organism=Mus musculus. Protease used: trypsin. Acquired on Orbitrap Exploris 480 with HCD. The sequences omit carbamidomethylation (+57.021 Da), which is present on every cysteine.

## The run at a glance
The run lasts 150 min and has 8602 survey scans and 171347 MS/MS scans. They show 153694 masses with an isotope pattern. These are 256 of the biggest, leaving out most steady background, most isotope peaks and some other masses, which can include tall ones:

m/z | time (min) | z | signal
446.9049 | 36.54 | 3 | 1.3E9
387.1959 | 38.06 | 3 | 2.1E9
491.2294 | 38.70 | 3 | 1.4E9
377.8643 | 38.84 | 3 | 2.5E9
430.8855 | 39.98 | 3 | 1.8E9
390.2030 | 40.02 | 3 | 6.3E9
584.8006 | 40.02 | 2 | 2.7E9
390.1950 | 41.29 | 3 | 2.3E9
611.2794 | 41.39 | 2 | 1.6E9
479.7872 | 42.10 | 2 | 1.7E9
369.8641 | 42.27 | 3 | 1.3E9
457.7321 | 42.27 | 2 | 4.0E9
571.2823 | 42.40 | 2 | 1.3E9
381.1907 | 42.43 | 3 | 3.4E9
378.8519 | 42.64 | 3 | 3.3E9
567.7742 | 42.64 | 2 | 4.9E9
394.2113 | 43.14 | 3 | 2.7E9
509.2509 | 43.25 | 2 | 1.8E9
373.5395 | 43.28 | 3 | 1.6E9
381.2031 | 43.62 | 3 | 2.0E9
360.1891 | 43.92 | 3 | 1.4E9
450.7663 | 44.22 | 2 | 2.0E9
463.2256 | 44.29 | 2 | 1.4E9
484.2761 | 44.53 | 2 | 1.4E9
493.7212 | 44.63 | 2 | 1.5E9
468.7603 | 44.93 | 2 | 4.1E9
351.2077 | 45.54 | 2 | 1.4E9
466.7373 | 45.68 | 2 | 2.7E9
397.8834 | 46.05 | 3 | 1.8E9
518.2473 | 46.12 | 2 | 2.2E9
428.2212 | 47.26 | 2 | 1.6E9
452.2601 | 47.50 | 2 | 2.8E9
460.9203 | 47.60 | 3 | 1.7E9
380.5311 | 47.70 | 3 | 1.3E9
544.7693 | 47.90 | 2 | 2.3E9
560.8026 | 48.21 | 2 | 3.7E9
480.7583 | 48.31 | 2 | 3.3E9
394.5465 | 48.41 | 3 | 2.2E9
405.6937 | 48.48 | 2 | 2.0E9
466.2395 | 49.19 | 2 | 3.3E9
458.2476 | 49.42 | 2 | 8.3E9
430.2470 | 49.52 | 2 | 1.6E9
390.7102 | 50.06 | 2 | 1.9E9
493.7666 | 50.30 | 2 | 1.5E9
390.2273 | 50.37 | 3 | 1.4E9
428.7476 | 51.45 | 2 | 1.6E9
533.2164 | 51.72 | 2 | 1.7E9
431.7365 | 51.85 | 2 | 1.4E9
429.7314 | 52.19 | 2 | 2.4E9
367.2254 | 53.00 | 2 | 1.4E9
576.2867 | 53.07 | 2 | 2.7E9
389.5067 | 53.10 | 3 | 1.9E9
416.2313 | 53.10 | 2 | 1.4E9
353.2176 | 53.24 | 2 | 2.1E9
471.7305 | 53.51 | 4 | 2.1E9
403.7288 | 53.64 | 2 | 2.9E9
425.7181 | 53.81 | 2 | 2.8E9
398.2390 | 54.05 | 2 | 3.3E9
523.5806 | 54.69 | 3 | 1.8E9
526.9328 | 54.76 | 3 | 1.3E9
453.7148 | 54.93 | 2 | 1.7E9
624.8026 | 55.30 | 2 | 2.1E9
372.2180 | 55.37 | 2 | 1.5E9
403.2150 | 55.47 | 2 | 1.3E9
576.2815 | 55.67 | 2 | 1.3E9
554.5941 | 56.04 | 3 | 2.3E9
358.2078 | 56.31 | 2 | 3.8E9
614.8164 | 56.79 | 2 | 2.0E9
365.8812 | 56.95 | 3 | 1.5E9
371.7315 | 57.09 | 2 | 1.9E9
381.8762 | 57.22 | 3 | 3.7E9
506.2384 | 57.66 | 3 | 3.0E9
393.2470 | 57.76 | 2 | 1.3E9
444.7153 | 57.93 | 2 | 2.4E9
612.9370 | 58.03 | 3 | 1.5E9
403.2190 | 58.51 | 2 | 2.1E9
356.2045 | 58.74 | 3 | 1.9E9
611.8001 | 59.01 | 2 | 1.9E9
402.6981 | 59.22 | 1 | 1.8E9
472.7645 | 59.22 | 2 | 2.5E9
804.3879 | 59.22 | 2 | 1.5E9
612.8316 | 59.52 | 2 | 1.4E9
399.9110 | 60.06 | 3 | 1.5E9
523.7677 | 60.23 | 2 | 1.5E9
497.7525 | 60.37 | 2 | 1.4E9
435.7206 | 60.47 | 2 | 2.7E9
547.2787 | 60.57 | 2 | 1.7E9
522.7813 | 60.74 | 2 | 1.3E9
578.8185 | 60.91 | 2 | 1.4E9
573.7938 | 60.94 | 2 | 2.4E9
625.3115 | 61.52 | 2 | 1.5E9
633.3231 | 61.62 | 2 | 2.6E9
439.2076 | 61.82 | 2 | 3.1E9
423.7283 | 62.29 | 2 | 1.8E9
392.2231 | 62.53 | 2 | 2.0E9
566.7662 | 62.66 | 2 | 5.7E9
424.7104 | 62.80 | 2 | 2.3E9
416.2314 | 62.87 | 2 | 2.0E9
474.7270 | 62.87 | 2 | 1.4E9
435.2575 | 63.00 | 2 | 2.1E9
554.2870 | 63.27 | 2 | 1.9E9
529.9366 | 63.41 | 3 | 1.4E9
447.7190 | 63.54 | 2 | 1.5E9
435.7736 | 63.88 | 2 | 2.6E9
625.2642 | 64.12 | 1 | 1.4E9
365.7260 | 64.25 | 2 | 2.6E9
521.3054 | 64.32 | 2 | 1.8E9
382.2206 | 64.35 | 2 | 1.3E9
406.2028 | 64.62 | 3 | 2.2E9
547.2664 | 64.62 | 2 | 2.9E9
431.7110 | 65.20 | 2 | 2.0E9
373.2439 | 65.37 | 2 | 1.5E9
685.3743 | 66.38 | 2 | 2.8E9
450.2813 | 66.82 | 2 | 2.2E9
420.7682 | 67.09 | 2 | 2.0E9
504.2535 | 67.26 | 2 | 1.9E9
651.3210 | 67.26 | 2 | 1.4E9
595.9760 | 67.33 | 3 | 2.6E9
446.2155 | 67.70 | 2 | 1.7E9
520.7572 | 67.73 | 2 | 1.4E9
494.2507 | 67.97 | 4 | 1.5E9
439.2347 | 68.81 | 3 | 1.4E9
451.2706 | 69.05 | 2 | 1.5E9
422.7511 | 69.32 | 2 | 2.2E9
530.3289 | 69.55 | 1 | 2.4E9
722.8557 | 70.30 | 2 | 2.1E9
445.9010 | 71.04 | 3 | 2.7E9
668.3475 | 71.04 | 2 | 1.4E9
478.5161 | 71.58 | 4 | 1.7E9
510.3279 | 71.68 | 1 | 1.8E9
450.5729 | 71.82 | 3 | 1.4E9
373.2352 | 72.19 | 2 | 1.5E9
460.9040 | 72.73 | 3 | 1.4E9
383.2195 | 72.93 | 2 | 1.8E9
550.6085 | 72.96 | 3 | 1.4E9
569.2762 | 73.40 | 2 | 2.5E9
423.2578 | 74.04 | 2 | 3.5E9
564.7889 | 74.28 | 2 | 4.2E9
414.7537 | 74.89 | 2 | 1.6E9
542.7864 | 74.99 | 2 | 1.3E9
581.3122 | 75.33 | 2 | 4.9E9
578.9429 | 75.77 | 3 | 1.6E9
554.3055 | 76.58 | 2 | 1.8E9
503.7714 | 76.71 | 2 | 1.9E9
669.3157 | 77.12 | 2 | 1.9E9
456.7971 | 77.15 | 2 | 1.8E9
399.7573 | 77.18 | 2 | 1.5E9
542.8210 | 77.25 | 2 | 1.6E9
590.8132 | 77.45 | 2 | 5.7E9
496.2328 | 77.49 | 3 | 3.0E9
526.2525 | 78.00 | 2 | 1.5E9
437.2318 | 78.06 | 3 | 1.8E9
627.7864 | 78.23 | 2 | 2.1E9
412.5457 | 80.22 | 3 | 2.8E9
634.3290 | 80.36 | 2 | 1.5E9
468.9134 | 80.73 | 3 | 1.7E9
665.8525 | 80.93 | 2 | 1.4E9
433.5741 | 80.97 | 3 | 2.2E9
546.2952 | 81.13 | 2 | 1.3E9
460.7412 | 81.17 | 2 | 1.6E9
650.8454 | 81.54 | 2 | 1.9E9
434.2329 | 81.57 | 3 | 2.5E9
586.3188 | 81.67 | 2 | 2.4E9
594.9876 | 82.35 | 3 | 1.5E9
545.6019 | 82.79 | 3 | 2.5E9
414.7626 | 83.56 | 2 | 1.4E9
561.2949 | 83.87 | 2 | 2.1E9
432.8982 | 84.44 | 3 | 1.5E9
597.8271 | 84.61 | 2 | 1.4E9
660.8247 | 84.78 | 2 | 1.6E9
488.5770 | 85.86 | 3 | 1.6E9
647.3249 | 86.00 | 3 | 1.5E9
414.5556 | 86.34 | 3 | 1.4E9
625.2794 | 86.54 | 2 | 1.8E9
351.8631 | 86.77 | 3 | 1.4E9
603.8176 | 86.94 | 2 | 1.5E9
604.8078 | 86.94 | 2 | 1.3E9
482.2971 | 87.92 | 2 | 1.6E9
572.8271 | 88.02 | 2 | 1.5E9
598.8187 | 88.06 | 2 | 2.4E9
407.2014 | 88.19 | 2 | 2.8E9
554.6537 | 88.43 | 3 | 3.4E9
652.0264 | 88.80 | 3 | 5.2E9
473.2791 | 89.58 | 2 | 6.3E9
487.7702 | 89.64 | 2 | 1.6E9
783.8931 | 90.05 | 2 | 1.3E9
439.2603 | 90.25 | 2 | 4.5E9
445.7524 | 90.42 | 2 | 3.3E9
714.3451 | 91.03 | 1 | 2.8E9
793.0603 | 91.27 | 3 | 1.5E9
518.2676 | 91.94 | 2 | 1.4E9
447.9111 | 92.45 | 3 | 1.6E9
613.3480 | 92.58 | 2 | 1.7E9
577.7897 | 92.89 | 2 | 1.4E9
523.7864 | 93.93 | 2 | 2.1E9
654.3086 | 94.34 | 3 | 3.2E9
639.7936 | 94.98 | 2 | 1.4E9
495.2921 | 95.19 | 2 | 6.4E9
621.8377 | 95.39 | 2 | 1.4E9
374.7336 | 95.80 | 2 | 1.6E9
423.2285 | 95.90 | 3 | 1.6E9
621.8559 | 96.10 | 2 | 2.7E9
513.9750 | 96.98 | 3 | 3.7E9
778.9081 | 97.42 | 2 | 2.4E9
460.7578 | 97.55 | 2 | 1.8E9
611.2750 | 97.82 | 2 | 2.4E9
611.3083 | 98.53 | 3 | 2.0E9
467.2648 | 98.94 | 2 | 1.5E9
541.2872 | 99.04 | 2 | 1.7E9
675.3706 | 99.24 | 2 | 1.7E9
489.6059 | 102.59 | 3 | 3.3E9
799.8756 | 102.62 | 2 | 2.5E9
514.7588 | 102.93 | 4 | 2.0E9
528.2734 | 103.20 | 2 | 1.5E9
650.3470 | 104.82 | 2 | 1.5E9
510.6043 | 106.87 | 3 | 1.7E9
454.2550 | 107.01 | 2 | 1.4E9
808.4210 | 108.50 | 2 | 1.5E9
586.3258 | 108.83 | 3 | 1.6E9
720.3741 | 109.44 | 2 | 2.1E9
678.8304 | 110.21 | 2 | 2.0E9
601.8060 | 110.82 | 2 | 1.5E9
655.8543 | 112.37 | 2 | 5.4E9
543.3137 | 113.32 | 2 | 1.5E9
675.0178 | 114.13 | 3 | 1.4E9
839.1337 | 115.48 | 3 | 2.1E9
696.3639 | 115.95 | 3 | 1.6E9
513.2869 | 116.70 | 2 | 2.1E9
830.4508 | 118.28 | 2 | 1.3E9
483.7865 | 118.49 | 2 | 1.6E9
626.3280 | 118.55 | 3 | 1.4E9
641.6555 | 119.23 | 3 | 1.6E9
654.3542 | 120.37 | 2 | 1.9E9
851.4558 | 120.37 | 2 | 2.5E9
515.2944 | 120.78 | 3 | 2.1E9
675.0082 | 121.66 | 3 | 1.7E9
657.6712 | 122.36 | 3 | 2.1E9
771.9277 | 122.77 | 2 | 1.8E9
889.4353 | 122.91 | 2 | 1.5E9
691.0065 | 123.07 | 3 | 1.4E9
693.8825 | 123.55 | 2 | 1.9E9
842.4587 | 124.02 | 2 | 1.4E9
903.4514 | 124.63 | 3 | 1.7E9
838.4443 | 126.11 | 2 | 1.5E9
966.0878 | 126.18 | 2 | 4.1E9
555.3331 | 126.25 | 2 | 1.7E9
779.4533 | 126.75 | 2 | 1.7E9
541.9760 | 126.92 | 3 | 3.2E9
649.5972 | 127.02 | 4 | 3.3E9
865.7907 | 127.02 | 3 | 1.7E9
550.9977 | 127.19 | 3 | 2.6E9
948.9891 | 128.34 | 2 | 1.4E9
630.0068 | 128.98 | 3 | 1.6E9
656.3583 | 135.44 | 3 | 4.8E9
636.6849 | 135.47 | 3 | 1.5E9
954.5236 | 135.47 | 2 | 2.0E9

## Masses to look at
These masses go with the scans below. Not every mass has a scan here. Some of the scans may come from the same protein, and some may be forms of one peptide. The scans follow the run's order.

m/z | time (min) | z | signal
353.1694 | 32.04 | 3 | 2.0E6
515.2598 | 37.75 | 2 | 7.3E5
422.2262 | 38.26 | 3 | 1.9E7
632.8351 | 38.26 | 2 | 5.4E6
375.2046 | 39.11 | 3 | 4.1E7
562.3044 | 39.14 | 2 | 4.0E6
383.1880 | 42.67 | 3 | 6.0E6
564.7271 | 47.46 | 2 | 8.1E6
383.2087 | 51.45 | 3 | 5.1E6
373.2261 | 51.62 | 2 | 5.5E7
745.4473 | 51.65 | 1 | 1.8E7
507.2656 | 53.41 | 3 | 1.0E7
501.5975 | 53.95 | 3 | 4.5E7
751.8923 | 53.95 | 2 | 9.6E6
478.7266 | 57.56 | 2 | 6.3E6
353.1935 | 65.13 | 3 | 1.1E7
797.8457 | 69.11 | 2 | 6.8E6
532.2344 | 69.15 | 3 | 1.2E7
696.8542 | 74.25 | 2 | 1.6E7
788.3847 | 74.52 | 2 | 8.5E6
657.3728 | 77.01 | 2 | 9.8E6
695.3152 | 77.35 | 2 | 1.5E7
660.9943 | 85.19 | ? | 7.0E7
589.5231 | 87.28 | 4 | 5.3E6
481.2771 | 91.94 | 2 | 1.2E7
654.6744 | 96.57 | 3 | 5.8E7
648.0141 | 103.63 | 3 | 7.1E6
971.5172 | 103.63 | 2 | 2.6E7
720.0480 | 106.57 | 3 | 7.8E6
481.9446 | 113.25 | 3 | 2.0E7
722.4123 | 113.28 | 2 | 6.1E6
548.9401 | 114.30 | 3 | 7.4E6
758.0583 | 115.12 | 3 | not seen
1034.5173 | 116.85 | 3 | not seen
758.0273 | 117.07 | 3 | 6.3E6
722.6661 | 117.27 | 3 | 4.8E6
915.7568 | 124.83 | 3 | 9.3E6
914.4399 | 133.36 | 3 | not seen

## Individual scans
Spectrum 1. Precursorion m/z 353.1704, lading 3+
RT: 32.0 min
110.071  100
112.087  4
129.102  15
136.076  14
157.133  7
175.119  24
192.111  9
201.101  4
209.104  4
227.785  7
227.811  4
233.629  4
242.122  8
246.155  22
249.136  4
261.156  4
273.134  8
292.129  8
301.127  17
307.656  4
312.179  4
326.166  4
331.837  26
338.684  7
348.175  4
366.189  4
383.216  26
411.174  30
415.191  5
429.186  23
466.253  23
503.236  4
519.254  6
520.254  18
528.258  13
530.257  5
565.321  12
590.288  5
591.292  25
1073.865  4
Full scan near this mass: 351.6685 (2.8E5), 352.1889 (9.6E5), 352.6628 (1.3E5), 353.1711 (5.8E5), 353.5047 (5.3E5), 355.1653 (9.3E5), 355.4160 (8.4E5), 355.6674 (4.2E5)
Peptide: HYQVM[Oxidation]HAR
P(correct): 0.99
Protein: Epididymis-specific alpha-mannosidase (Man2b2, O54782)
Annotation: 175.12 y_1 +R; 246.16 y_2 +A; 383.22 y_3 +H; 192.11 y_3^2; 530.26 y_4 +M[Oxidation]; 301.13 b_2 +HY; 429.19 b_3 +Q; 528.26 b_4 +V; 366.19 y_3-NH3; 466.25 y_4-CH4SO; 565.32 y_5-CH4SO; 411.17 b_3-H2O; 273.13 a_2; 331.84 p-CH4SO^3; 209.10 HA internal; 292.13 YQ internal; 110.07 H immonium; 112.09 R-NH3 immonium; 136.08 Y immonium

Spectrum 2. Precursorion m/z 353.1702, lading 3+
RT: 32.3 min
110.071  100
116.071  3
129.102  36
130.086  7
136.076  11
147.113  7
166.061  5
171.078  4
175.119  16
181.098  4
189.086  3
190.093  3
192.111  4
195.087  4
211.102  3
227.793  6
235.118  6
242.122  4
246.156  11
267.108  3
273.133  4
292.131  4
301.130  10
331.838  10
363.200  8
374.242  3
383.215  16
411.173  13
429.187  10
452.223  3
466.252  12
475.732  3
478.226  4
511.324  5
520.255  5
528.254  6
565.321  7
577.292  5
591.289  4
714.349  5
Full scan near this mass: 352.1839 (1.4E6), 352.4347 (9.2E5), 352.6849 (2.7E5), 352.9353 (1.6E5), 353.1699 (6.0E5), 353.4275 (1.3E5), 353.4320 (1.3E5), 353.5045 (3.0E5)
Same precursor as scan 1 and at about the same time. The peaks in common include that scan's b_2, b_3, b_4, y_1, y_2, y_3 and y_3^2.
Peptide: HYQVM[Oxidation]HAR
P(correct): 0.99
Protein: Epididymis-specific alpha-mannosidase (Man2b2, O54782)
Annotation: 175.12 y_1 +R; 246.16 y_2 +A; 383.22 y_3 +H; 192.11 y_3^2; 301.13 b_2 +HY; 429.19 b_3 +Q; 528.25 b_4 +V; 466.25 y_4-CH4SO; 565.32 y_5-CH4SO; 411.17 b_3-H2O; 273.13 a_2; 331.84 p-CH4SO^3; 292.13 YQ internal; 110.07 H immonium; 136.08 Y immonium
Probably co-isolated: LKSEPHHVDTSR, charge 4, m/z 352.18; its peaks: 363.20 y_3; 478.23 y_4; 577.29 y_5; 714.35 y_6

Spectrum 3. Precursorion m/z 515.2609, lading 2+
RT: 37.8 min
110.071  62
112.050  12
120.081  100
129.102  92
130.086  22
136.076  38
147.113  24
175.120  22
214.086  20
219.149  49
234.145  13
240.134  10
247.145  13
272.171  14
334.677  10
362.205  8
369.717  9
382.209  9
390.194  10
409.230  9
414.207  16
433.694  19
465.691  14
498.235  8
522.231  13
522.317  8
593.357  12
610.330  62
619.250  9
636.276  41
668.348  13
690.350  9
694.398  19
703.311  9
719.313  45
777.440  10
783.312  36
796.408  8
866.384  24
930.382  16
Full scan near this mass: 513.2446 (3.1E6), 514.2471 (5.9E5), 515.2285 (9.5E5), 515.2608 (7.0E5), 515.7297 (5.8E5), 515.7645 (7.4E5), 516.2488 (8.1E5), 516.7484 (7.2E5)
Peptide: STM[Oxidation]TALHPR
P(correct): 0.99
Protein: Epididymis-specific alpha-mannosidase (Man2b2, O54782)
Annotation: 175.12 y_1 +R; 272.17 y_2 +P; 409.23 y_3 +H; 522.32 y_4 +L; 593.36 y_5 +A; 694.40 y_6 +T; 777.44 y_7-CH4SO; 110.07 H immonium

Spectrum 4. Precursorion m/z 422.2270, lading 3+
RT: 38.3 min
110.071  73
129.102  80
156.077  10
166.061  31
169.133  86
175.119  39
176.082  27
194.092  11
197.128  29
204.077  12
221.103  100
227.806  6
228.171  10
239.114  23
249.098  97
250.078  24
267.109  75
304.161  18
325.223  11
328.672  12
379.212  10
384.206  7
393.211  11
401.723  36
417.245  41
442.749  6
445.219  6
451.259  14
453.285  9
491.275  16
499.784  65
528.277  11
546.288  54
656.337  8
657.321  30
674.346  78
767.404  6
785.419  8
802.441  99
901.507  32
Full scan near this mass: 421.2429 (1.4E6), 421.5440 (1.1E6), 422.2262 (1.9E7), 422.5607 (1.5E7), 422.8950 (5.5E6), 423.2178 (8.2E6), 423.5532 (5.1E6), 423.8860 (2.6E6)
Peptide: EHPVKQELER
P(correct): 0.99
Protein: Nuclear nucleic acid-binding protein C1D (C1d, O35473)
Annotation: 175.12 y_1 +R; 304.16 y_2 +E; 417.25 y_3 +L; 546.29 y_4 +E; 674.35 y_5 +Q; 802.44 y_6 +K; 401.72 y_6^2; 901.51 y_7 +V; 451.26 y_7^2; 499.78 y_8^2 +P; 379.21 y_9^3 +H; 267.11 b_2 +EH; 528.28 y_4-H2O; 656.34 y_5-H2O; 657.32 y_5-NH3; 328.67 y_5-H2O^2; 785.42 y_6-NH3; 393.21 y_6-NH3^2; 442.75 y_7-NH3^2; 491.28 y_8-NH3^2; 249.10 b_2-H2O; 445.22 b_4-H2O; 239.11 a_2; 169.13 PV-CO internal; 197.13 PV internal; 228.17 VK internal; 325.22 PVK internal; 453.29 PVKQ internal; 110.07 H immonium

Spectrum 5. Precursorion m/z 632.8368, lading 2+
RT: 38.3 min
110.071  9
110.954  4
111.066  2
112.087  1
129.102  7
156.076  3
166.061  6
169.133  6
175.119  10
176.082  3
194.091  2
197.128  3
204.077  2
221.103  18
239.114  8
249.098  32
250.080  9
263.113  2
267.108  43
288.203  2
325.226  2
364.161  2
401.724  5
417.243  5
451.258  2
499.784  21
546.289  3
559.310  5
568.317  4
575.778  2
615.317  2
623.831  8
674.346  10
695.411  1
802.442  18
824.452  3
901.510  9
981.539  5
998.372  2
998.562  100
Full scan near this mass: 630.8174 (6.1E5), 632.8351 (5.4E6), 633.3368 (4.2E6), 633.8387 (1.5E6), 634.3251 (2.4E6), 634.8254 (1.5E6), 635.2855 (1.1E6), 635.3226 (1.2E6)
Same neutral mass as scan 4, in a different charge state and at about the same time. The peaks in common include scan 4's y_3, y_4, y_5, y_6, y_6^2, y_7, y_7^2 and y_8^2.
Peptide: EHPVKQELER
P(correct): 0.99
Protein: Nuclear nucleic acid-binding protein C1D (C1d, O35473)
Annotation: 175.12 y_1 +R; 417.24 y_3 +LE; 546.29 y_4 +E; 674.35 y_5 +Q; 802.44 y_6 +K; 401.72 y_6^2; 901.51 y_7 +V; 451.26 y_7^2; 998.56 y_8 +P; 499.78 y_8^2; 568.32 y_9^2 +H; 267.11 b_2 +EH; 364.16 b_3 +P; 981.54 y_8-NH3; 559.31 y_9-H2O^2; 249.10 b_2-H2O; 239.11 a_2; 623.83 p-H2O^2; 169.13 PV-CO internal; 197.13 PV internal; 325.23 PVK internal; 695.41 PVKQEL internal; 110.07 H immonium; 112.09 R-NH3 immonium

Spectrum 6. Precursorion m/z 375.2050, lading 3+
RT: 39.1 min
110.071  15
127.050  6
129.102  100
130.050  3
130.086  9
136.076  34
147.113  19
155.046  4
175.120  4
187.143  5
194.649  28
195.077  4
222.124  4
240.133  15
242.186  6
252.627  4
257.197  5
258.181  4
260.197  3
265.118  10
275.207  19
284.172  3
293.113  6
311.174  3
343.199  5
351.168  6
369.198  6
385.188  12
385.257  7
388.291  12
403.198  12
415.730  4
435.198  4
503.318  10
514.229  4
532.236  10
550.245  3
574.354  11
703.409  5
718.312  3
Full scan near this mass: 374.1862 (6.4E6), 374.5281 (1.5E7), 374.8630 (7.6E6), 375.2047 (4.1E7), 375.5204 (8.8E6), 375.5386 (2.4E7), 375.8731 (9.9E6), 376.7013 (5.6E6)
Peptide: EKYEADLKK
P(correct): 0.99
Protein: CCR4-NOT transcription complex subunit 3 (Cnot3, Q8K0V4)
Annotation: 147.11 y_1 +K; 275.21 y_2 +K; 388.29 y_3 +L; 194.65 y_3^2; 503.32 y_4 +D; 574.35 y_5 +A; 550.25 b_4; 129.10 y_1-H2O; 130.09 y_1-NH3; 257.20 y_2-H2O; 258.18 y_2-NH3; 343.20 y_6-H2O^2; 240.13 b_2-H2O; 403.20 b_3-H2O; 532.24 b_4-H2O; 369.20 p-H2O^3; 242.19 LK internal; 265.12 YE-CO internal; 293.11 YE internal; 136.08 Y immonium

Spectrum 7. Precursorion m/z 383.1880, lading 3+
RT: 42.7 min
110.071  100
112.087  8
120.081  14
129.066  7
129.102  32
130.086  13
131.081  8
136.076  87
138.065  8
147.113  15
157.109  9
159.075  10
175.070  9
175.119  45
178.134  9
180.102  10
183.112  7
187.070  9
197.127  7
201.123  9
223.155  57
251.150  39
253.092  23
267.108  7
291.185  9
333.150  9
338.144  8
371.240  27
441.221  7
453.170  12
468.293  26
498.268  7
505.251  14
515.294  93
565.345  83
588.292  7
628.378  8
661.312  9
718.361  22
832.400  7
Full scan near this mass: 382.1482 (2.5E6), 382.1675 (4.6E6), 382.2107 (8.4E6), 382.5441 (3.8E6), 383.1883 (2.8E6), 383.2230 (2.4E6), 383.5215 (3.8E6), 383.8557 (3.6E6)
Peptide: IDSNGGDRWK
P(correct): 0.90
Protein: F-box only protein 6 (Fbxo6, Q9QZN4)
Annotation: 147.11 y_1 +K; 718.36 y_6; 832.40 y_7 +N; 129.10 y_1-H2O; 130.09 y_1-NH3; 201.12 a_2; 112.09 R-NH3 immonium

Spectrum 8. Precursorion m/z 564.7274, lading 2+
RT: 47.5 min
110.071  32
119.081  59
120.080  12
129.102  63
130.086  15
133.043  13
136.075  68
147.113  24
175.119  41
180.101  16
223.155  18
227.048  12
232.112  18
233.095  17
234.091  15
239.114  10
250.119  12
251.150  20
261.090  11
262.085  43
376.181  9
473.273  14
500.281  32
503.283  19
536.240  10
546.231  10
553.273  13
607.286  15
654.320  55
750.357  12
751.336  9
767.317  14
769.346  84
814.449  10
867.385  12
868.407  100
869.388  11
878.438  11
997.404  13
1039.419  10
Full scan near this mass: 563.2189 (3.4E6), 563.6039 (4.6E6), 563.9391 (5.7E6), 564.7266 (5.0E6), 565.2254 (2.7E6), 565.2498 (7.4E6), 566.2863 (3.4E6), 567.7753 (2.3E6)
Peptide: METCAMETR
P(correct): 0.90
Protein: Cleavage stimulation factor subunit 2 tau variant (Cstf2t, Q8C7E9)
Annotation: 175.12 y_1 +R; 607.29 y_5; 767.32 y_6 +C; 997.40 y_8 +ET; 261.09 b_2 +ME; 233.10 a_2; 133.04 C(cam) immonium

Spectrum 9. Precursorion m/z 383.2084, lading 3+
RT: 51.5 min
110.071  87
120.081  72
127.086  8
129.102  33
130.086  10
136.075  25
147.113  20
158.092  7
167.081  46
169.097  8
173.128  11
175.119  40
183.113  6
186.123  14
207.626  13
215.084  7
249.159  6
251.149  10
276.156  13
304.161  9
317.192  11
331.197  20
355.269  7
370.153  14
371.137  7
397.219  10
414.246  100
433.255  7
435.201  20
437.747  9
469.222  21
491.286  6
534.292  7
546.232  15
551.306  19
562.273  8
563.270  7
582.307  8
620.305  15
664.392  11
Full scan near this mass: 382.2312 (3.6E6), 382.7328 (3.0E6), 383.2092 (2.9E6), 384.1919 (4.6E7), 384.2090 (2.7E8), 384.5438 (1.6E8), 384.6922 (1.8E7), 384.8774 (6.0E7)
Peptide: KLIETQMER
P(correct): 0.90
Protein: CCR4-NOT transcription complex subunit 3 (Cnot3, Q8K0V4)
Annotation: 175.12 y_1 +R; 304.16 y_2 +E; 435.20 y_3 +M; 355.27 b_3 +KLI; 158.09 y_1-NH3; 546.23 y_4-NH3
Probably co-isolated: QMQVLHPAAR, charge 3, m/z 384.21; its peaks: 317.19 y_3; 414.25 y_4; 551.31 y_5; 664.39 y_6

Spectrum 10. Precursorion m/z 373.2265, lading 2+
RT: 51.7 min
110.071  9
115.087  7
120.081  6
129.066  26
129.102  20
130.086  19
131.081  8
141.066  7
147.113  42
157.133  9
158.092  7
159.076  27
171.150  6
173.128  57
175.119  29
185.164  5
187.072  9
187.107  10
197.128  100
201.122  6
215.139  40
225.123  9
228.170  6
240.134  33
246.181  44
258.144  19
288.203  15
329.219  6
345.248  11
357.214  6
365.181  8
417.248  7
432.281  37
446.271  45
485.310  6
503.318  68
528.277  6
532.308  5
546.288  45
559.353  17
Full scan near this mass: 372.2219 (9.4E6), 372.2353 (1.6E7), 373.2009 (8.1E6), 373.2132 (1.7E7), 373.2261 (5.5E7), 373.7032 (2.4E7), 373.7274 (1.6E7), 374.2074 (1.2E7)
Peptide: EIASVVK
P(correct): 0.99
Protein: Aspartate aminotransferase, mitochondrial (Got2, P05202)
Annotation: 147.11 y_1 +K; 246.18 y_2 +V; 345.25 y_3 +V; 432.28 y_4 +S; 503.32 y_5 +A; 129.10 y_1-H2O; 130.09 y_1-NH3; 228.17 y_2-H2O; 485.31 y_5-H2O; 225.12 b_2-H2O; 215.14 a_2; 240.13 ASV-H2O internal; 258.14 ASV internal; 357.21 ASVV internal

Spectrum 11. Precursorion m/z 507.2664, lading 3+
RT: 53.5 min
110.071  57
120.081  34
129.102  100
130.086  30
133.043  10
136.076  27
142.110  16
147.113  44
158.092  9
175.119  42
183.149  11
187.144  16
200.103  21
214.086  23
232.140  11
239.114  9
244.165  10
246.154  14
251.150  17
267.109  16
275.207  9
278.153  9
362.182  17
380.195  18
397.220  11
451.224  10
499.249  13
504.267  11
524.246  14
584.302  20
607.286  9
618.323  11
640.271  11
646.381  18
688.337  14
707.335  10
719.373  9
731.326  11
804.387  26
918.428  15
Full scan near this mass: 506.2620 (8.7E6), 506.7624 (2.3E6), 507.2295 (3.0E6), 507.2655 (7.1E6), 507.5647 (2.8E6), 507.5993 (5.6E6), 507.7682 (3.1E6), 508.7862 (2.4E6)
Peptide: SDLKEDSVEELKK
P(correct): 0.90
Protein: RNA polymerase II-associated protein 3 (Rpap3, Q9D706)
Annotation: 147.11 y_1 +K; 275.21 y_2 +K; 646.38 y_5 +EEL; 129.10 y_1-H2O; 130.09 y_1-NH3

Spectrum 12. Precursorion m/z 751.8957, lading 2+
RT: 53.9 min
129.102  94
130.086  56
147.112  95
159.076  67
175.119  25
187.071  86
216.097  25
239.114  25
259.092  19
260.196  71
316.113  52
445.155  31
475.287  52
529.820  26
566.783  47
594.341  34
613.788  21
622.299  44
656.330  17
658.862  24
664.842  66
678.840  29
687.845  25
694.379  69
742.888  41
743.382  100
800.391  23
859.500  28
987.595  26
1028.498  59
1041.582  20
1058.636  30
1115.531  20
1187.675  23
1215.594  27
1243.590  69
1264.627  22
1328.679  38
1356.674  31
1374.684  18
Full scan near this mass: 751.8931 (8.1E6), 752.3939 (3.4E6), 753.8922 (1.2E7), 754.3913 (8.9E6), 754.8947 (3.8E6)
Peptide: DAEEAKRVESQLK
P(correct): 0.99
Protein: Aspartate aminotransferase, mitochondrial (Got2, P05202)
Annotation: 147.11 y_1 +K; 260.20 y_2 +L; 475.29 y_4 +SQ; 859.50 y_7 +RVE; 987.60 y_8 +K; 1058.64 y_9 +A; 529.82 y_9^2; 1187.68 y_10 +E; 594.34 y_10^2; 658.86 y_11^2 +E; 694.38 y_12^2 +A; 187.07 b_2 +DA; 316.11 b_3 +E; 445.16 b_4 +E; 800.39 b_7 +AKR; 1028.50 b_9 +VE; 1115.53 b_10 +S; 1243.59 b_11 +Q; 622.30 b_11^2; 1356.67 b_12 +L; 678.84 b_12^2; 129.10 y_1-H2O; 130.09 y_1-NH3; 613.79 b_11-NH3^2; 159.08 a_2; 1215.59 a_11; 1328.68 a_12; 742.89 p-H2O^2; 743.38 p-NH3^2; 216.10 SQ internal; 259.09 EE internal

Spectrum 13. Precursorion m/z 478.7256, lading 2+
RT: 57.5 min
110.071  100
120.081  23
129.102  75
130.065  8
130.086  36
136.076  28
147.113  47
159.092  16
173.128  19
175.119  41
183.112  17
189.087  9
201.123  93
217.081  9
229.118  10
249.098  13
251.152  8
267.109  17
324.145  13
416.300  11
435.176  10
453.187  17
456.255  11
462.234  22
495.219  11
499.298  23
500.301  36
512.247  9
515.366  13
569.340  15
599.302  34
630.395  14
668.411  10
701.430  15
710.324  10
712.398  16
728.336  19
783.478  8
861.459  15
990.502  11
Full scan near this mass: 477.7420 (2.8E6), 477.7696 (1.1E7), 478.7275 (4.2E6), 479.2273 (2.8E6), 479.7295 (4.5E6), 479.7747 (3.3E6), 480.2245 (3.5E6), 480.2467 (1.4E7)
Peptide: DLEHWEK
P(correct): 0.99
Protein: RNA polymerase II-associated protein 3 (Rpap3, Q9D706)
Annotation: 147.11 y_1 +K; 462.23 y_3 +WE; 728.34 y_5 +EH; 229.12 b_2 +DL; 495.22 b_4 +EH; 129.10 y_1-H2O; 130.09 y_1-NH3; 710.32 y_5-H2O; 201.12 a_2; 249.10 EH-H2O internal; 267.11 EH internal; 324.15 HW internal; 435.18 EHW-H2O internal; 453.19 EHW internal; 110.07 H immonium; 159.09 W immonium
Probably co-isolated: LNSEECADVLKR, charge 3, m/z 478.57; its peaks: 175.12 y_1; 416.30 y_3; 515.37 y_4; 630.40 y_5; 701.43 y_6; 861.46 y_7; 990.50 y_8

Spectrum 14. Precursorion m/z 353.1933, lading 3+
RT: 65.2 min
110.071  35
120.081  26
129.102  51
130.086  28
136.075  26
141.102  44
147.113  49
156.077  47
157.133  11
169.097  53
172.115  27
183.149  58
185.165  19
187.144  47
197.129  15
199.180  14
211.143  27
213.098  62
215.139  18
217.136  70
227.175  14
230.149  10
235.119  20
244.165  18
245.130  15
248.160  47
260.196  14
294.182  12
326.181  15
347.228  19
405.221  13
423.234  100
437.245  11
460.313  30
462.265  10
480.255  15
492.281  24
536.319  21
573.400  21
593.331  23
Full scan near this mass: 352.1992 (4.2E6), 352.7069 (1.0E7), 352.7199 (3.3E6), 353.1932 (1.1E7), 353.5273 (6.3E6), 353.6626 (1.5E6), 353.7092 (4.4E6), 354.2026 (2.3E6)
Peptide: SPHIEAYLK
P(correct): 0.90
Protein: Nucleolar GTP-binding protein 2 (Gnl2, Q99LH1)
Annotation: 147.11 y_1 +K; 260.20 y_2 +L; 437.25 y_7^2; 129.10 y_1-H2O; 130.09 y_1-NH3; 110.07 H immonium; 136.08 Y immonium

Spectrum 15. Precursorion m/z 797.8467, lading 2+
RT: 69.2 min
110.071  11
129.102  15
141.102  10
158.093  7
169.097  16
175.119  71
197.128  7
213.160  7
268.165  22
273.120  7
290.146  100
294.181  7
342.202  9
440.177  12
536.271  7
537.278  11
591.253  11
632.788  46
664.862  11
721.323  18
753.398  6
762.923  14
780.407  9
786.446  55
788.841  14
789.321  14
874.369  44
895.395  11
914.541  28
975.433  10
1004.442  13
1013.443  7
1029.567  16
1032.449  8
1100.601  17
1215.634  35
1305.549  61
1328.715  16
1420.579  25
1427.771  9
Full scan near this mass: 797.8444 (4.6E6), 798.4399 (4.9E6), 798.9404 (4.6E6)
Peptide: AGSDSFRPGEWDDR
P(correct): 0.90
Protein: Protein lifeguard 3 (Tmbim1, Q8BJZ3)
Annotation: 175.12 y_1 +R; 290.15 y_2 +D; 591.25 y_4 +WD; 874.37 y_7 +PGE; 632.79 y_10^2 +SFR; 721.32 b_7; 1004.44 b_10 +PGE; 1305.55 b_12 +WD; 1420.58 b_13 +D; 158.09 y_1-NH3; 273.12 y_2-NH3; 1013.44 y_8-NH3; 788.84 p-H2O^2
Probably co-isolated: APVIDADKPVSSQLR, charge 2, m/z 798.44; its peaks: 169.10 b_2; 268.17 b_3; 786.45 y_7; 914.54 y_8; 1029.57 y_9; 1100.60 y_10; 1215.63 y_11; 1328.72 y_12

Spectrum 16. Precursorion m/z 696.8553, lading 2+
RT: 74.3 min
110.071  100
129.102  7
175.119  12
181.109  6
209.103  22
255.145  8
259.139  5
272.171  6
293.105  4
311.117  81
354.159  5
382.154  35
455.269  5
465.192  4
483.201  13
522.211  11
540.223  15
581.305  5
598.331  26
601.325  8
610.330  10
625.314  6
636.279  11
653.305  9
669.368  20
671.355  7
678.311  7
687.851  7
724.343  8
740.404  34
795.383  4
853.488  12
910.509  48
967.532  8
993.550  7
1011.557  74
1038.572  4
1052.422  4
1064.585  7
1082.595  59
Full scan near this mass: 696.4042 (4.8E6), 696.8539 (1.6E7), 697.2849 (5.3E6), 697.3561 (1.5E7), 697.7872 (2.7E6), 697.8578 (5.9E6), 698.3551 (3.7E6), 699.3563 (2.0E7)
Peptide: [Acetyl]-MHATGLAAPAGTPR
P(correct): 0.99
Protein: Protein YIF1B (Yif1b, Q9CX30)
Annotation: 175.12 y_1 +R; 272.17 y_2 +P; 598.33 y_6; 669.37 y_7 +A; 740.40 y_8 +A; 853.49 y_9 +L; 910.51 y_10 +G; 1011.56 y_11 +T; 1082.60 y_12 +A; 610.33 y_13^2 +H; 311.12 b_2 +[Acetyl]-MH; 382.15 b_3 +A; 483.20 b_4 +T; 540.22 b_5 +G; 653.31 b_6 +L; 724.34 b_7 +A; 795.38 b_8 +A; 255.15 y_2-NH3; 581.31 y_6-NH3; 993.55 y_11-H2O; 1064.59 y_12-H2O; 601.33 y_13-H2O^2; 293.11 b_2-H2O; 465.19 b_4-H2O; 522.21 b_5-H2O; 354.16 a_3; 625.31 a_6; 687.85 p-H2O^2; 181.11 HA-CO internal; 209.10 HA internal; 110.07 H immonium

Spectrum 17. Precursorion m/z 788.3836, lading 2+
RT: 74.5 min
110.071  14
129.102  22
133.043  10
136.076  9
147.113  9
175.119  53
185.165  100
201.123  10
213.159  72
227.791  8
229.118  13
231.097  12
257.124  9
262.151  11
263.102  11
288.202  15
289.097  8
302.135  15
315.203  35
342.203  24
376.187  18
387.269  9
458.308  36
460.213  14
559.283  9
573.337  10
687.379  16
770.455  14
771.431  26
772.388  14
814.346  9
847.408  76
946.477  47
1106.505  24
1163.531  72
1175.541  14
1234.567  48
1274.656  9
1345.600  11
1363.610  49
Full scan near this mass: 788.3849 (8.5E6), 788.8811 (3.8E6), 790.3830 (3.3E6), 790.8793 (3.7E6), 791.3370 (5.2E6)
Peptide: IVEAGCVCNDAVIR
P(correct): 0.99
Protein: Calcium-transporting ATPase type 2C member 1 (Atp2c1, Q80XR2)
Annotation: 175.12 y_1 +R; 288.20 y_2 +I; 387.27 y_3 +V; 458.31 y_4 +A; 573.34 y_5 +D; 687.38 y_6 +N; 847.41 y_7 +C; 946.48 y_8 +V; 1106.51 y_9 +C; 1163.53 y_10 +G; 1234.57 y_11 +A; 1363.61 y_12 +E; 213.16 b_2 +IV; 342.20 b_3 +E; 1345.60 y_12-H2O; 185.17 a_2; 201.12 VE-CO internal; 229.12 VE internal; 289.10 AGC internal; 133.04 C(cam) immonium

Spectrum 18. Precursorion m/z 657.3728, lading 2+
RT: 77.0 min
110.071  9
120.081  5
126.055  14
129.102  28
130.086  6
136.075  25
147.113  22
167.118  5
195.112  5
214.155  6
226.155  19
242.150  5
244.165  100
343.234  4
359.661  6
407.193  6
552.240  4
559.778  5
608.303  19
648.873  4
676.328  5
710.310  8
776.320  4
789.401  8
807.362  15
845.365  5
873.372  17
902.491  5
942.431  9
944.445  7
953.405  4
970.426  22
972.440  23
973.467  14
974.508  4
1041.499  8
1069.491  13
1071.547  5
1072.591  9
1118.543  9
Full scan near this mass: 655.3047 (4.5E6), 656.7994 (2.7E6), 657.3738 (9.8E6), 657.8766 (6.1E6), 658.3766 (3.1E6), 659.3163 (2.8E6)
Peptide: QLVALLKDEER
P(correct): 0.90
Protein: Epsin-2 (Epn2, Q8CHU3)
Annotation: 676.33 y_5; 789.40 y_6 +L; 902.49 y_7 +L; 1072.59 y_9 +VA; 242.15 b_2 +QL; 214.16 a_2; 648.87 p-NH3^2

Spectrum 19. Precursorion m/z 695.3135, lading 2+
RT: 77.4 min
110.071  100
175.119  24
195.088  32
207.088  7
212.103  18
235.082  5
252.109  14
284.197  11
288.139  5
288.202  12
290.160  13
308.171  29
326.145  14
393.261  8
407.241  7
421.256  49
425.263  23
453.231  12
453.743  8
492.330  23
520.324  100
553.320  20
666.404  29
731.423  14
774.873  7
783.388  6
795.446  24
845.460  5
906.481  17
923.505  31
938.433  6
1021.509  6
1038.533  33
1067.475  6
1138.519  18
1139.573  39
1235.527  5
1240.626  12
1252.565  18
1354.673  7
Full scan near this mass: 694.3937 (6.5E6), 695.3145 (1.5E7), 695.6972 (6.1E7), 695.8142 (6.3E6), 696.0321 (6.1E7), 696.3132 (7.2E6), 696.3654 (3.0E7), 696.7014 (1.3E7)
Peptide: HNAEELQDFMR
P(correct): 0.99
Protein: RNA polymerase II-associated protein 3 (Rpap3, Q9D706)
Annotation: 175.12 y_1 +R; 453.23 y_3 +FM; 938.43 y_7; 1067.48 y_8 +E; 1138.52 y_9 +A; 1252.57 y_10 +N; 252.11 b_2 +HN; 1235.53 y_10-NH3; 235.08 b_2-NH3; 110.07 H immonium
Probably co-isolated: HGLLVPNNTTDQELQHIR, charge 3, m/z 695.70; its peaks: 195.09 b_2; 288.20 y_2; 308.17 b_3; 421.26 b_4; 425.26 y_3; 520.32 b_5; 553.32 y_4; 666.40 y_5; 731.42 b_7; 795.45 y_6; 845.46 b_8; 923.51 y_7; 1038.53 y_8; 1139.57 y_9; 1240.63 y_10; 1354.67 y_11

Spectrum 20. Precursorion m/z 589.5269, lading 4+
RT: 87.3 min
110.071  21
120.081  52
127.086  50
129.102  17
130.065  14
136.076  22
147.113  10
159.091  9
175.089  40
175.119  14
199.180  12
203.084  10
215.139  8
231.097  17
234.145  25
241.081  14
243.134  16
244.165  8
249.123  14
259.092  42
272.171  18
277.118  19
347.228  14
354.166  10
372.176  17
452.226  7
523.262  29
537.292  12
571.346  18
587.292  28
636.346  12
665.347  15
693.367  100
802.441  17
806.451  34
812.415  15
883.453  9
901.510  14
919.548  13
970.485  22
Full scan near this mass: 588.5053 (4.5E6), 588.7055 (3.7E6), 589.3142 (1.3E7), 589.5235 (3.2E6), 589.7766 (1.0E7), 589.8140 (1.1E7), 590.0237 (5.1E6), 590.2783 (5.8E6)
Peptide: AMEEGVNHMWTVSAFQQHPR
P(correct): 0.90
Protein: Glucosamine-6-phosphate deaminase 2 (Gnpda2, Q9CRC9)
Annotation: 175.12 y_1 +R; 272.17 y_2 +P; 537.29 y_4 +QH; 665.35 y_5 +Q; 812.42 y_6 +F; 883.45 y_7 +A; 970.49 y_8 +S; 203.08 b_2 +AM; 175.09 a_2; 110.07 H immonium; 120.08 F immonium; 159.09 W immonium

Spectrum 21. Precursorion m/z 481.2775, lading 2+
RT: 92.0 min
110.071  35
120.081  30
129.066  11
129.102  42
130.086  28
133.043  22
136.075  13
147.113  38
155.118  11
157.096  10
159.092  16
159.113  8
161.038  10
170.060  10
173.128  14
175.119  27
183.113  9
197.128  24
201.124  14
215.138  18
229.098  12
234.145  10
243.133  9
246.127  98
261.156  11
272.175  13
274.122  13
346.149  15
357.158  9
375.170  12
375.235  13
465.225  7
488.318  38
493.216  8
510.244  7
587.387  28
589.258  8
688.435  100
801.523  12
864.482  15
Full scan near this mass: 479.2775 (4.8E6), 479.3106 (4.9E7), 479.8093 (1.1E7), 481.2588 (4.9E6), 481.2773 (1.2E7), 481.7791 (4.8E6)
Peptide: CIVSEIIK
P(correct): 0.90
Protein: Calcium-transporting ATPase type 2C member 1 (Atp2c1, Q80XR2)
Annotation: 147.11 y_1 +K; 688.44 y_6; 801.52 y_7 +I; 274.12 b_2 +CI; 589.26 b_5 +VSE; 129.10 y_1-H2O; 130.09 y_1-NH3; 133.04 a_1; 246.13 a_2

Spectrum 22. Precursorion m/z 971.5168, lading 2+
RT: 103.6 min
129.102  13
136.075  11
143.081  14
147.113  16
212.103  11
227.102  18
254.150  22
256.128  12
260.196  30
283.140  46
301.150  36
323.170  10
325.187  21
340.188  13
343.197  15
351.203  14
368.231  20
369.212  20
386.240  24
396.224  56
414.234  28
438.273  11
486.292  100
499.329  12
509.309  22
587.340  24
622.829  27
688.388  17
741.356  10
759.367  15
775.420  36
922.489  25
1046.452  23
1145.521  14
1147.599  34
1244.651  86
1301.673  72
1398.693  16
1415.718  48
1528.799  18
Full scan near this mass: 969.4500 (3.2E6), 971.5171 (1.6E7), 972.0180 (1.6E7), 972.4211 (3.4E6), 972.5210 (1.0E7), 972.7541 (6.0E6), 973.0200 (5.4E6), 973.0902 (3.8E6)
Peptide: AAGTLLNGPPQFSTTPEIK
P(correct): 0.99
Protein: CCR4-NOT transcription complex subunit 3 (Cnot3, Q8K0V4)
Annotation: 147.11 y_1 +K; 260.20 y_2 +I; 486.29 y_4 +PE; 587.34 y_5 +T; 688.39 y_6 +T; 775.42 y_7 +S; 922.49 y_8 +F; 1147.60 y_10 +PQ; 1244.65 y_11 +P; 622.83 y_11^2; 1301.67 y_12 +G; 1415.72 y_13 +N; 1528.80 y_14 +L; 143.08 b_2 +AA; 301.15 b_4 +GT; 414.23 b_5 +L; 129.10 y_1-H2O; 1398.69 y_13-NH3; 283.14 b_4-H2O; 396.22 b_5-H2O; 509.31 b_6-H2O; 386.24 a_5; 227.10 PE internal; 323.17 PPQ internal; 340.19 PEI internal; 343.20 AGTL internal

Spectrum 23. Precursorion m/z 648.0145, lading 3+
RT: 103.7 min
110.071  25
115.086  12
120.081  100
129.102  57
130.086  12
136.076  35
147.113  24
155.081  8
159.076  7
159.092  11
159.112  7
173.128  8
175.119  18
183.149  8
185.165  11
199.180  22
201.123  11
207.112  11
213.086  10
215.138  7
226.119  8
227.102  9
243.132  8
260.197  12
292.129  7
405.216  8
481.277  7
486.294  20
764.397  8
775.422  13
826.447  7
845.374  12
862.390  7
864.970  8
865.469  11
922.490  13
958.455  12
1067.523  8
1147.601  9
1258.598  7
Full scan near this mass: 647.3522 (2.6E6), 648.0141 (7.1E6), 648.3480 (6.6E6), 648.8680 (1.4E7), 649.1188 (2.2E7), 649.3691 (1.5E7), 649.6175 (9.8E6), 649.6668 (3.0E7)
The same neutral mass as scan 22, at another charge and at about the same time. The peaks in common include scan 22's y_1, y_2, y_4, y_7, y_8 and y_10.
Peptide: AAGTLLNGPPQFSTTPEIK
P(correct): 0.90
Protein: CCR4-NOT transcription complex subunit 3 (Cnot3, Q8K0V4)
Annotation: 147.11 y_1 +K; 260.20 y_2 +I; 486.29 y_4 +PE; 775.42 y_7 +STT; 922.49 y_8 +F; 1147.60 y_10 +PQ; 129.10 y_1-H2O; 130.09 y_1-NH3; 115.09 a_2; 120.08 F immonium

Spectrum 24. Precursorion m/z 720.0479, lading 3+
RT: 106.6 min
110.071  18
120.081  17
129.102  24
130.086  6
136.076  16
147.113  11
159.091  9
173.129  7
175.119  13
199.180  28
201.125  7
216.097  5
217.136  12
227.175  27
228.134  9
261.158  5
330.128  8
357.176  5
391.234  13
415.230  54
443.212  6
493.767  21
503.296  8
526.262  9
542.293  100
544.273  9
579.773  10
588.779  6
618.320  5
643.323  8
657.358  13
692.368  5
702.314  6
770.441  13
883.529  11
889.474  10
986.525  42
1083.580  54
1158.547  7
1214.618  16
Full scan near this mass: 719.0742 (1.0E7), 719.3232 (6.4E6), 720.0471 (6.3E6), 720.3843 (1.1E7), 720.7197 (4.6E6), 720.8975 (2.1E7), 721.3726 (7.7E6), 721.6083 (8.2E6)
Peptide: INEAKQDFETVLLLEPGNK
P(correct): 0.99
Protein: RNA polymerase II-associated protein 3 (Rpap3, Q9D706)
Annotation: 147.11 y_1 +K; 261.16 y_2 +N; 415.23 y_4 +PG; 544.27 y_5 +E; 657.36 y_6 +L; 770.44 y_7 +L; 883.53 y_8 +L; 228.13 b_2 +IN; 357.18 b_3 +E; 588.78 b_10^2; 129.10 y_1-H2O; 130.09 y_1-NH3; 526.26 y_5-H2O; 1158.55 b_10-H2O; 579.77 b_10-H2O^2; 120.08 F immonium
Probably co-isolated: IIMPPSALDQLSR, charge 2, m/z 720.90; its peaks: 175.12 y_1; 227.18 b_2; 503.30 y_4; 618.32 y_5; 889.47 y_8; 986.53 y_9; 1083.58 y_10; 1214.62 y_11

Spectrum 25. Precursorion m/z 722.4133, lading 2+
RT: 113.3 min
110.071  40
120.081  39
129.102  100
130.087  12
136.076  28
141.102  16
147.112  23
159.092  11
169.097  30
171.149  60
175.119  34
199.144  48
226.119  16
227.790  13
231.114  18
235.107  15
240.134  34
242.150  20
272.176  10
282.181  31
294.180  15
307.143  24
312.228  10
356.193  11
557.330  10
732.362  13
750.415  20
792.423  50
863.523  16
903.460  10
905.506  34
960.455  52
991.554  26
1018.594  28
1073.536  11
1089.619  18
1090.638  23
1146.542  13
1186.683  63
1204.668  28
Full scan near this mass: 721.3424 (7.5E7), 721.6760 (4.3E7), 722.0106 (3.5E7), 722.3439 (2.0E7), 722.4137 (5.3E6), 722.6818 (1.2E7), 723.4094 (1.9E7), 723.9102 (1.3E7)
Peptide: EKPALIFEVLER
P(correct): 0.98
Protein: RNA polymerase II-associated protein 3 (Rpap3, Q9D706)
Annotation: 175.12 y_1 +R; 792.42 y_6; 905.51 y_7 +I; 1018.59 y_8 +L; 1089.62 y_9 +A; 1186.68 y_10 +P; 240.13 b_2-H2O; 282.18 PAL internal; 120.08 F immonium
Probably co-isolated: LQNVQIALDYLR, charge 2, m/z 723.41; its peaks: 242.15 b_2; 356.19 b_3; 750.42 y_6; 991.55 y_8; 1204.67 y_10

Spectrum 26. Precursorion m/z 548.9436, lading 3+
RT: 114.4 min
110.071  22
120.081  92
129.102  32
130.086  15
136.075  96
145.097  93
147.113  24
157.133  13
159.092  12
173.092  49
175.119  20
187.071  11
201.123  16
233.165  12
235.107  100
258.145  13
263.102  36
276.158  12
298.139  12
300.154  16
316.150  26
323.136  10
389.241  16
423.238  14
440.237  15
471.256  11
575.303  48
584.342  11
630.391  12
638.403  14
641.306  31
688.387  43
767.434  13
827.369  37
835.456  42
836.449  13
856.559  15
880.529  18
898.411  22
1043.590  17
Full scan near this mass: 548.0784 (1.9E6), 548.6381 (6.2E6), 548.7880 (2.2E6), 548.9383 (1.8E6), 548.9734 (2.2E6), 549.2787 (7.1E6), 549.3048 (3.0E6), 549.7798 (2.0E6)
Peptide: QASALLYAGESMFTR
P(correct): 0.90
Protein: Epididymis-specific alpha-mannosidase (Man2b2, O54782)
Annotation: 175.12 y_1 +R; 423.24 y_3 +FT; 641.31 y_5 +SM; 827.37 y_7 +GE; 898.41 y_8 +A; 471.26 b_5; 584.34 b_6 +L; 120.08 F immonium; 136.08 Y immonium

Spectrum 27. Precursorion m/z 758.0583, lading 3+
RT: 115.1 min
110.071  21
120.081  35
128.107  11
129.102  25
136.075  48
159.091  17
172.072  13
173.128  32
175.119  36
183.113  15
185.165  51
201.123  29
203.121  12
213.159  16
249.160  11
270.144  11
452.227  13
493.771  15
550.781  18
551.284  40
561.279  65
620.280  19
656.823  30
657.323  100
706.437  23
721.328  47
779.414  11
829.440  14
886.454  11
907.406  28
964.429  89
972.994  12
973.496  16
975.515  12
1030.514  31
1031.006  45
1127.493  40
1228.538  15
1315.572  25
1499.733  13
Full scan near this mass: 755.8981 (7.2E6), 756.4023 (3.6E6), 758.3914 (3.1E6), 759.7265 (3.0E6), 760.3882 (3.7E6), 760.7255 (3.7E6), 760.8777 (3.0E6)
Peptide: VIDSSDVVVQVLDARDPMGTR
P(correct): 0.90
Protein: Nucleolar GTP-binding protein 2 (Gnl2, Q99LH1)
Annotation: 175.12 y_1 +R; 561.28 y_5; 452.23 y_8^2 +ARD; 972.99 y_18^2; 1030.51 y_19^2 +D; 213.16 b_2 +VI; 185.17 a_2; 973.50 y_18^2 isotope; 1031.01 y_19^2 isotope

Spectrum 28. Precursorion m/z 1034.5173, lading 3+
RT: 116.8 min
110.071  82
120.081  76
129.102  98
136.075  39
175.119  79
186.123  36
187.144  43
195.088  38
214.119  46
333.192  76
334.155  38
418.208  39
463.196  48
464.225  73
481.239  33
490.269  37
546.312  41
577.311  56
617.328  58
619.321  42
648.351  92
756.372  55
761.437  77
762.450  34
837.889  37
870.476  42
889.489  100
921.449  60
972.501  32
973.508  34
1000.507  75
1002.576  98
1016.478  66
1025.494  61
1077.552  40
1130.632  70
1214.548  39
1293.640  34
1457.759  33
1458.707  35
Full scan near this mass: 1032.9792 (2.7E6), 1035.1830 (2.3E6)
Peptide: VSSELEQARPQ[Deamidated]TSGEEELQLQLALAMSR
P(correct): 0.65
Runners-up: VSSELEQ[Deamidated]ARPQTSGEEELQLQLALAMSR, probability 0.05; something else, probability 0.30
Protein: Epsin-2 (Epn2, Q8CHU3), if the peptide is right
Annotation (best match): 175.12 y_1 +R; 464.23 y_4 +AMS; 577.31 y_5 +L; 648.35 y_6 +A; 761.44 y_7 +L; 889.49 y_8 +Q; 1002.58 y_9 +L; 1130.63 y_10 +Q; 1293.64 y_23^2; 1000.51 b_9

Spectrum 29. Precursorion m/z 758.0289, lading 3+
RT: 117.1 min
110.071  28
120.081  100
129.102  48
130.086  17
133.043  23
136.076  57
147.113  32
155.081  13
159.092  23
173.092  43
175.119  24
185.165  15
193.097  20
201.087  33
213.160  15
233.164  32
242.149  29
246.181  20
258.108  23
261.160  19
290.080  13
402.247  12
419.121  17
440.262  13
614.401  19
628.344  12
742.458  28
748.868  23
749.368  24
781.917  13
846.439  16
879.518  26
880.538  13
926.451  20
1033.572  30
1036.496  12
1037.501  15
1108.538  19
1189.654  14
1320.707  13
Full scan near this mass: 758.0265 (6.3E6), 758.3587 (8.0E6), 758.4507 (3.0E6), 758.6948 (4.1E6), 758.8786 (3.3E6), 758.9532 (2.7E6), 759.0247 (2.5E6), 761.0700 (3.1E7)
Peptide: AEGYCEELMDTFRPDIVVK
P(correct): 0.90
Protein: F-box only protein 6 (Fbxo6, Q9QZN4)
Annotation: 147.11 y_1 +K; 246.18 y_2 +V; 1189.65 y_10; 1320.71 y_11 +M; 781.92 y_13^2 +EL; 846.44 y_14^2 +E; 926.45 y_15^2 +C; 1036.50 y_17^2 +GY; 201.09 b_2 +AE; 258.11 b_3 +G; 129.10 y_1-H2O; 130.09 y_1-NH3; 173.09 a_2; 185.17 IV-CO internal; 213.16 IV internal; 290.08 CE internal; 419.12 CEE internal; 120.08 F immonium; 133.04 C(cam) immonium; 136.08 Y immonium

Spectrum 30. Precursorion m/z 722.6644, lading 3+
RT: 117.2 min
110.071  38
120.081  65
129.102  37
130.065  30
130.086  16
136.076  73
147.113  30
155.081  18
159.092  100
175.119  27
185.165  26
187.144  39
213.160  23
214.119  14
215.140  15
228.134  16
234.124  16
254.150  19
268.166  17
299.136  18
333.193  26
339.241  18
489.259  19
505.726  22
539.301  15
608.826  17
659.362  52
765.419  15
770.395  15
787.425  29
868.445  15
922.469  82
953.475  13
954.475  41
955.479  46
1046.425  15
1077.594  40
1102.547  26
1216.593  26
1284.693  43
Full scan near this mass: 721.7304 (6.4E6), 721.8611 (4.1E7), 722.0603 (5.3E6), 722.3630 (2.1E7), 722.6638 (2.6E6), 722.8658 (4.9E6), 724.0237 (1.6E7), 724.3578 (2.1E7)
Peptide: ASDSNTHEGFFWQGLWQR
P(correct): 0.90
Protein: F-box only protein 6 (Fbxo6, Q9QZN4)
Annotation: 175.12 y_1 +R; 489.26 y_3 +WQ; 659.36 y_5 +GL; 787.43 y_6 +Q; 1046.43 b_10; 770.40 y_6-NH3; 110.07 H immonium; 120.08 F immonium; 159.09 W immonium

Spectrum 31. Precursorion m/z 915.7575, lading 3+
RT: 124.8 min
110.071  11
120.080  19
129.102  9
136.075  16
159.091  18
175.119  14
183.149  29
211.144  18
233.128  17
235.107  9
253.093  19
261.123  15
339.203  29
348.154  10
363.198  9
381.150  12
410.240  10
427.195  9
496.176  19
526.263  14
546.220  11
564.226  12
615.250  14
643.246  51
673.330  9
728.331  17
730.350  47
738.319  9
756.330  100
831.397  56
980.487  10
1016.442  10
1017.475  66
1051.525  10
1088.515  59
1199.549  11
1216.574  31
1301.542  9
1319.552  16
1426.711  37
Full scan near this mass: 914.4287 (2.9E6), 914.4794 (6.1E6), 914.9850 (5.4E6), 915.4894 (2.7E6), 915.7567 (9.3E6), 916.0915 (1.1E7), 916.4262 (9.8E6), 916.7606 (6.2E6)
Peptide: DHQDFLPYSSEPLQAWTGFYTSR
P(correct): 0.99
Protein: Epididymis-specific alpha-mannosidase (Man2b2, O54782)
Annotation: 175.12 y_1 +R; 363.20 y_3 +TS; 526.26 y_4 +Y; 673.33 y_5 +F; 730.35 y_6 +G; 831.40 y_7 +T; 1017.48 y_8 +W; 1088.52 y_9 +A; 1216.57 y_10 +Q; 1426.71 y_12 +PL; 253.09 b_2 +DH; 381.15 b_3 +Q; 496.18 b_4 +D; 643.25 b_5 +F; 756.33 b_6 +L; 427.20 b_7^2 +P; 1016.44 b_8 +Y; 1319.55 b_11 +SSE; 1199.55 y_10-NH3; 738.32 b_6-H2O; 1301.54 b_11-H2O; 615.25 a_5; 728.33 a_6; 183.15 LP-CO internal; 211.14 LP internal; 233.13 PY-CO internal; 261.12 PY internal; 339.20 PLQ internal; 348.15 PYS internal; 410.24 PLQA internal; 564.23 PYSSE internal; 110.07 H immonium; 120.08 F immonium; 136.08 Y immonium; 159.09 W immonium

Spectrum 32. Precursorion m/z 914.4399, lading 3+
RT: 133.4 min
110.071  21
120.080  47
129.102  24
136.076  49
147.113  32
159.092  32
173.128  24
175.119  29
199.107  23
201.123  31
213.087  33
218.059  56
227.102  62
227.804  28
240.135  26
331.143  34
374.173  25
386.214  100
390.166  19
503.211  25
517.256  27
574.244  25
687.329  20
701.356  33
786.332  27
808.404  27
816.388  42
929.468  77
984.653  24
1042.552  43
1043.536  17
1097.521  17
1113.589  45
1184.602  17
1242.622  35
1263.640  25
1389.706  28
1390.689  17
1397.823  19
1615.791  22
Peptide: DLNSLFTPDYELLTENDMLPNMR
P(correct): 0.60
Runners-up: something else, probability 0.40
Protein: Tyrosine-protein kinase JAK2 (Jak2, Q62120), if the peptide is right
Annotation: 175.12 y_1 +R; 517.26 y_4 +PNM; 201.12 a_2; 120.08 F immonium; 136.08 Y immonium

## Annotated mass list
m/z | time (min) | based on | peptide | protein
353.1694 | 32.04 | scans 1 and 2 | HYQVM[Oxidation]HAR | Man2b2
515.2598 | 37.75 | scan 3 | STM[Oxidation]TALHPR | Man2b2
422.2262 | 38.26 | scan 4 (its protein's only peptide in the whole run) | EHPVKQELER | C1d (rests on one peptide)
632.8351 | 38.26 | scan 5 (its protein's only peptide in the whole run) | EHPVKQELER | C1d (rests on one peptide)
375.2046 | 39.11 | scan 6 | EKYEADLKK | Cnot3
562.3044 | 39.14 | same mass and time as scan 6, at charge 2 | EKYEADLKK | Cnot3
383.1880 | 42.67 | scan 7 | IDSNGGDRWK | Fbxo6
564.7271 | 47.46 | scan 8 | METCAMETR | Cstf2t
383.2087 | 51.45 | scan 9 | KLIETQMER | Cnot3
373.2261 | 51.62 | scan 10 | EIASVVK | Got2
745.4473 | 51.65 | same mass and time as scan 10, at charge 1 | EIASVVK | Got2
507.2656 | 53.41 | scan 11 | SDLKEDSVEELKK | Rpap3
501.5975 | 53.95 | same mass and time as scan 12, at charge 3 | DAEEAKRVESQLK | Got2
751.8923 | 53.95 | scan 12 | DAEEAKRVESQLK | Got2
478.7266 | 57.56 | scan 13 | DLEHWEK | Rpap3
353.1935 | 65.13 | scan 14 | SPHIEAYLK | Gnl2
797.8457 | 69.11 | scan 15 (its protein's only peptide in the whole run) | AGSDSFRPGEWDDR | Tmbim1 (rests on one peptide)
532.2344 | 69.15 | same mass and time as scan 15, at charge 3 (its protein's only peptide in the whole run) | AGSDSFRPGEWDDR | Tmbim1 (rests on one peptide)
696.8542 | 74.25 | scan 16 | [Acetyl]-MHATGLAAPAGTPR | Yif1b
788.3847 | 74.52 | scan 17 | IVEAGCVCNDAVIR | Atp2c1
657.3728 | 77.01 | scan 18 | QLVALLKDEER | Epn2
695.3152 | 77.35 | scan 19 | HNAEELQDFMR | Rpap3
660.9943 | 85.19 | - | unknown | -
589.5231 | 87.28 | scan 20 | AMEEGVNHMWTVSAFQQHPR | Gnpda2
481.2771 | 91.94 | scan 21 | CIVSEIIK | Atp2c1
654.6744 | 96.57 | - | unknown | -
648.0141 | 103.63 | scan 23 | AAGTLLNGPPQFSTTPEIK | Cnot3
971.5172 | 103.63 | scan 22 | AAGTLLNGPPQFSTTPEIK | Cnot3
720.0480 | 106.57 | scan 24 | INEAKQDFETVLLLEPGNK | Rpap3
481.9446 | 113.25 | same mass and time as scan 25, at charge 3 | EKPALIFEVLER | Rpap3
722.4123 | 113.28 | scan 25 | EKPALIFEVLER | Rpap3
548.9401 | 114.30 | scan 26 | QASALLYAGESMFTR | Man2b2
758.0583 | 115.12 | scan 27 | VIDSSDVVVQVLDARDPMGTR | Gnl2
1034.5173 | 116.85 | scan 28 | VSSELEQARPQ[Deamidated]TSGEEELQLQLALAMSR (uncertain) | Epn2, if the peptide is right
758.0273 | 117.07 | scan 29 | AEGYCEELMDTFRPDIVVK | Fbxo6
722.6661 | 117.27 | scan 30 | ASDSNTHEGFFWQGLWQR | Fbxo6
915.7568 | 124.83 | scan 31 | DHQDFLPYSSEPLQAWTGFYTSR | Man2b2
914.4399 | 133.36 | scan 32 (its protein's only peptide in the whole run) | DLNSLFTPDYELLTENDMLPNMR (uncertain) | Jak2, if the peptide is right (rests on one peptide)

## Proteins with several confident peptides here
- Scans 1, 2, 3, 26 and 31: 4 peptides of Epididymis-specific alpha-mannosidase (Man2b2, O54782). These scans cover residues 343-365, 374-388, 551-558 and 839-847 of its 1018 residues.
- Scans 6, 9, 22 and 23: 3 peptides of CCR4-NOT transcription complex subunit 3 (Cnot3, Q8K0V4). These scans cover residues 42-50, 82-90 and 515-533 of its 751 residues.
- Scans 7, 29 and 30: 3 peptides of F-box only protein 6 (Fbxo6, Q9QZN4). These scans cover residues 94-103, 141-159 and 275-292 of its 295 residues.
- Scans 10 and 12: 2 peptides of Aspartate aminotransferase, mitochondrial (Got2, P05202). These scans cover residues 228-234 and 297-309 of its 430 residues.
- Scans 11, 13, 19, 24 and 25: 5 peptides of RNA polymerase II-associated protein 3 (Rpap3, Q9D706). These scans cover residues 16-33, 368-386, 601-612 and 644-656 of its 660 residues.
- Scans 14 and 27: 2 peptides of Nucleolar GTP-binding protein 2 (Gnl2, Q99LH1). These scans cover residues 213-242 of its 728 residues.
- Scans 17 and 21: 2 peptides of Calcium-transporting ATPase type 2C member 1 (Atp2c1, Q80XR2). These scans cover residues 403-416 and 888-895 of its 918 residues.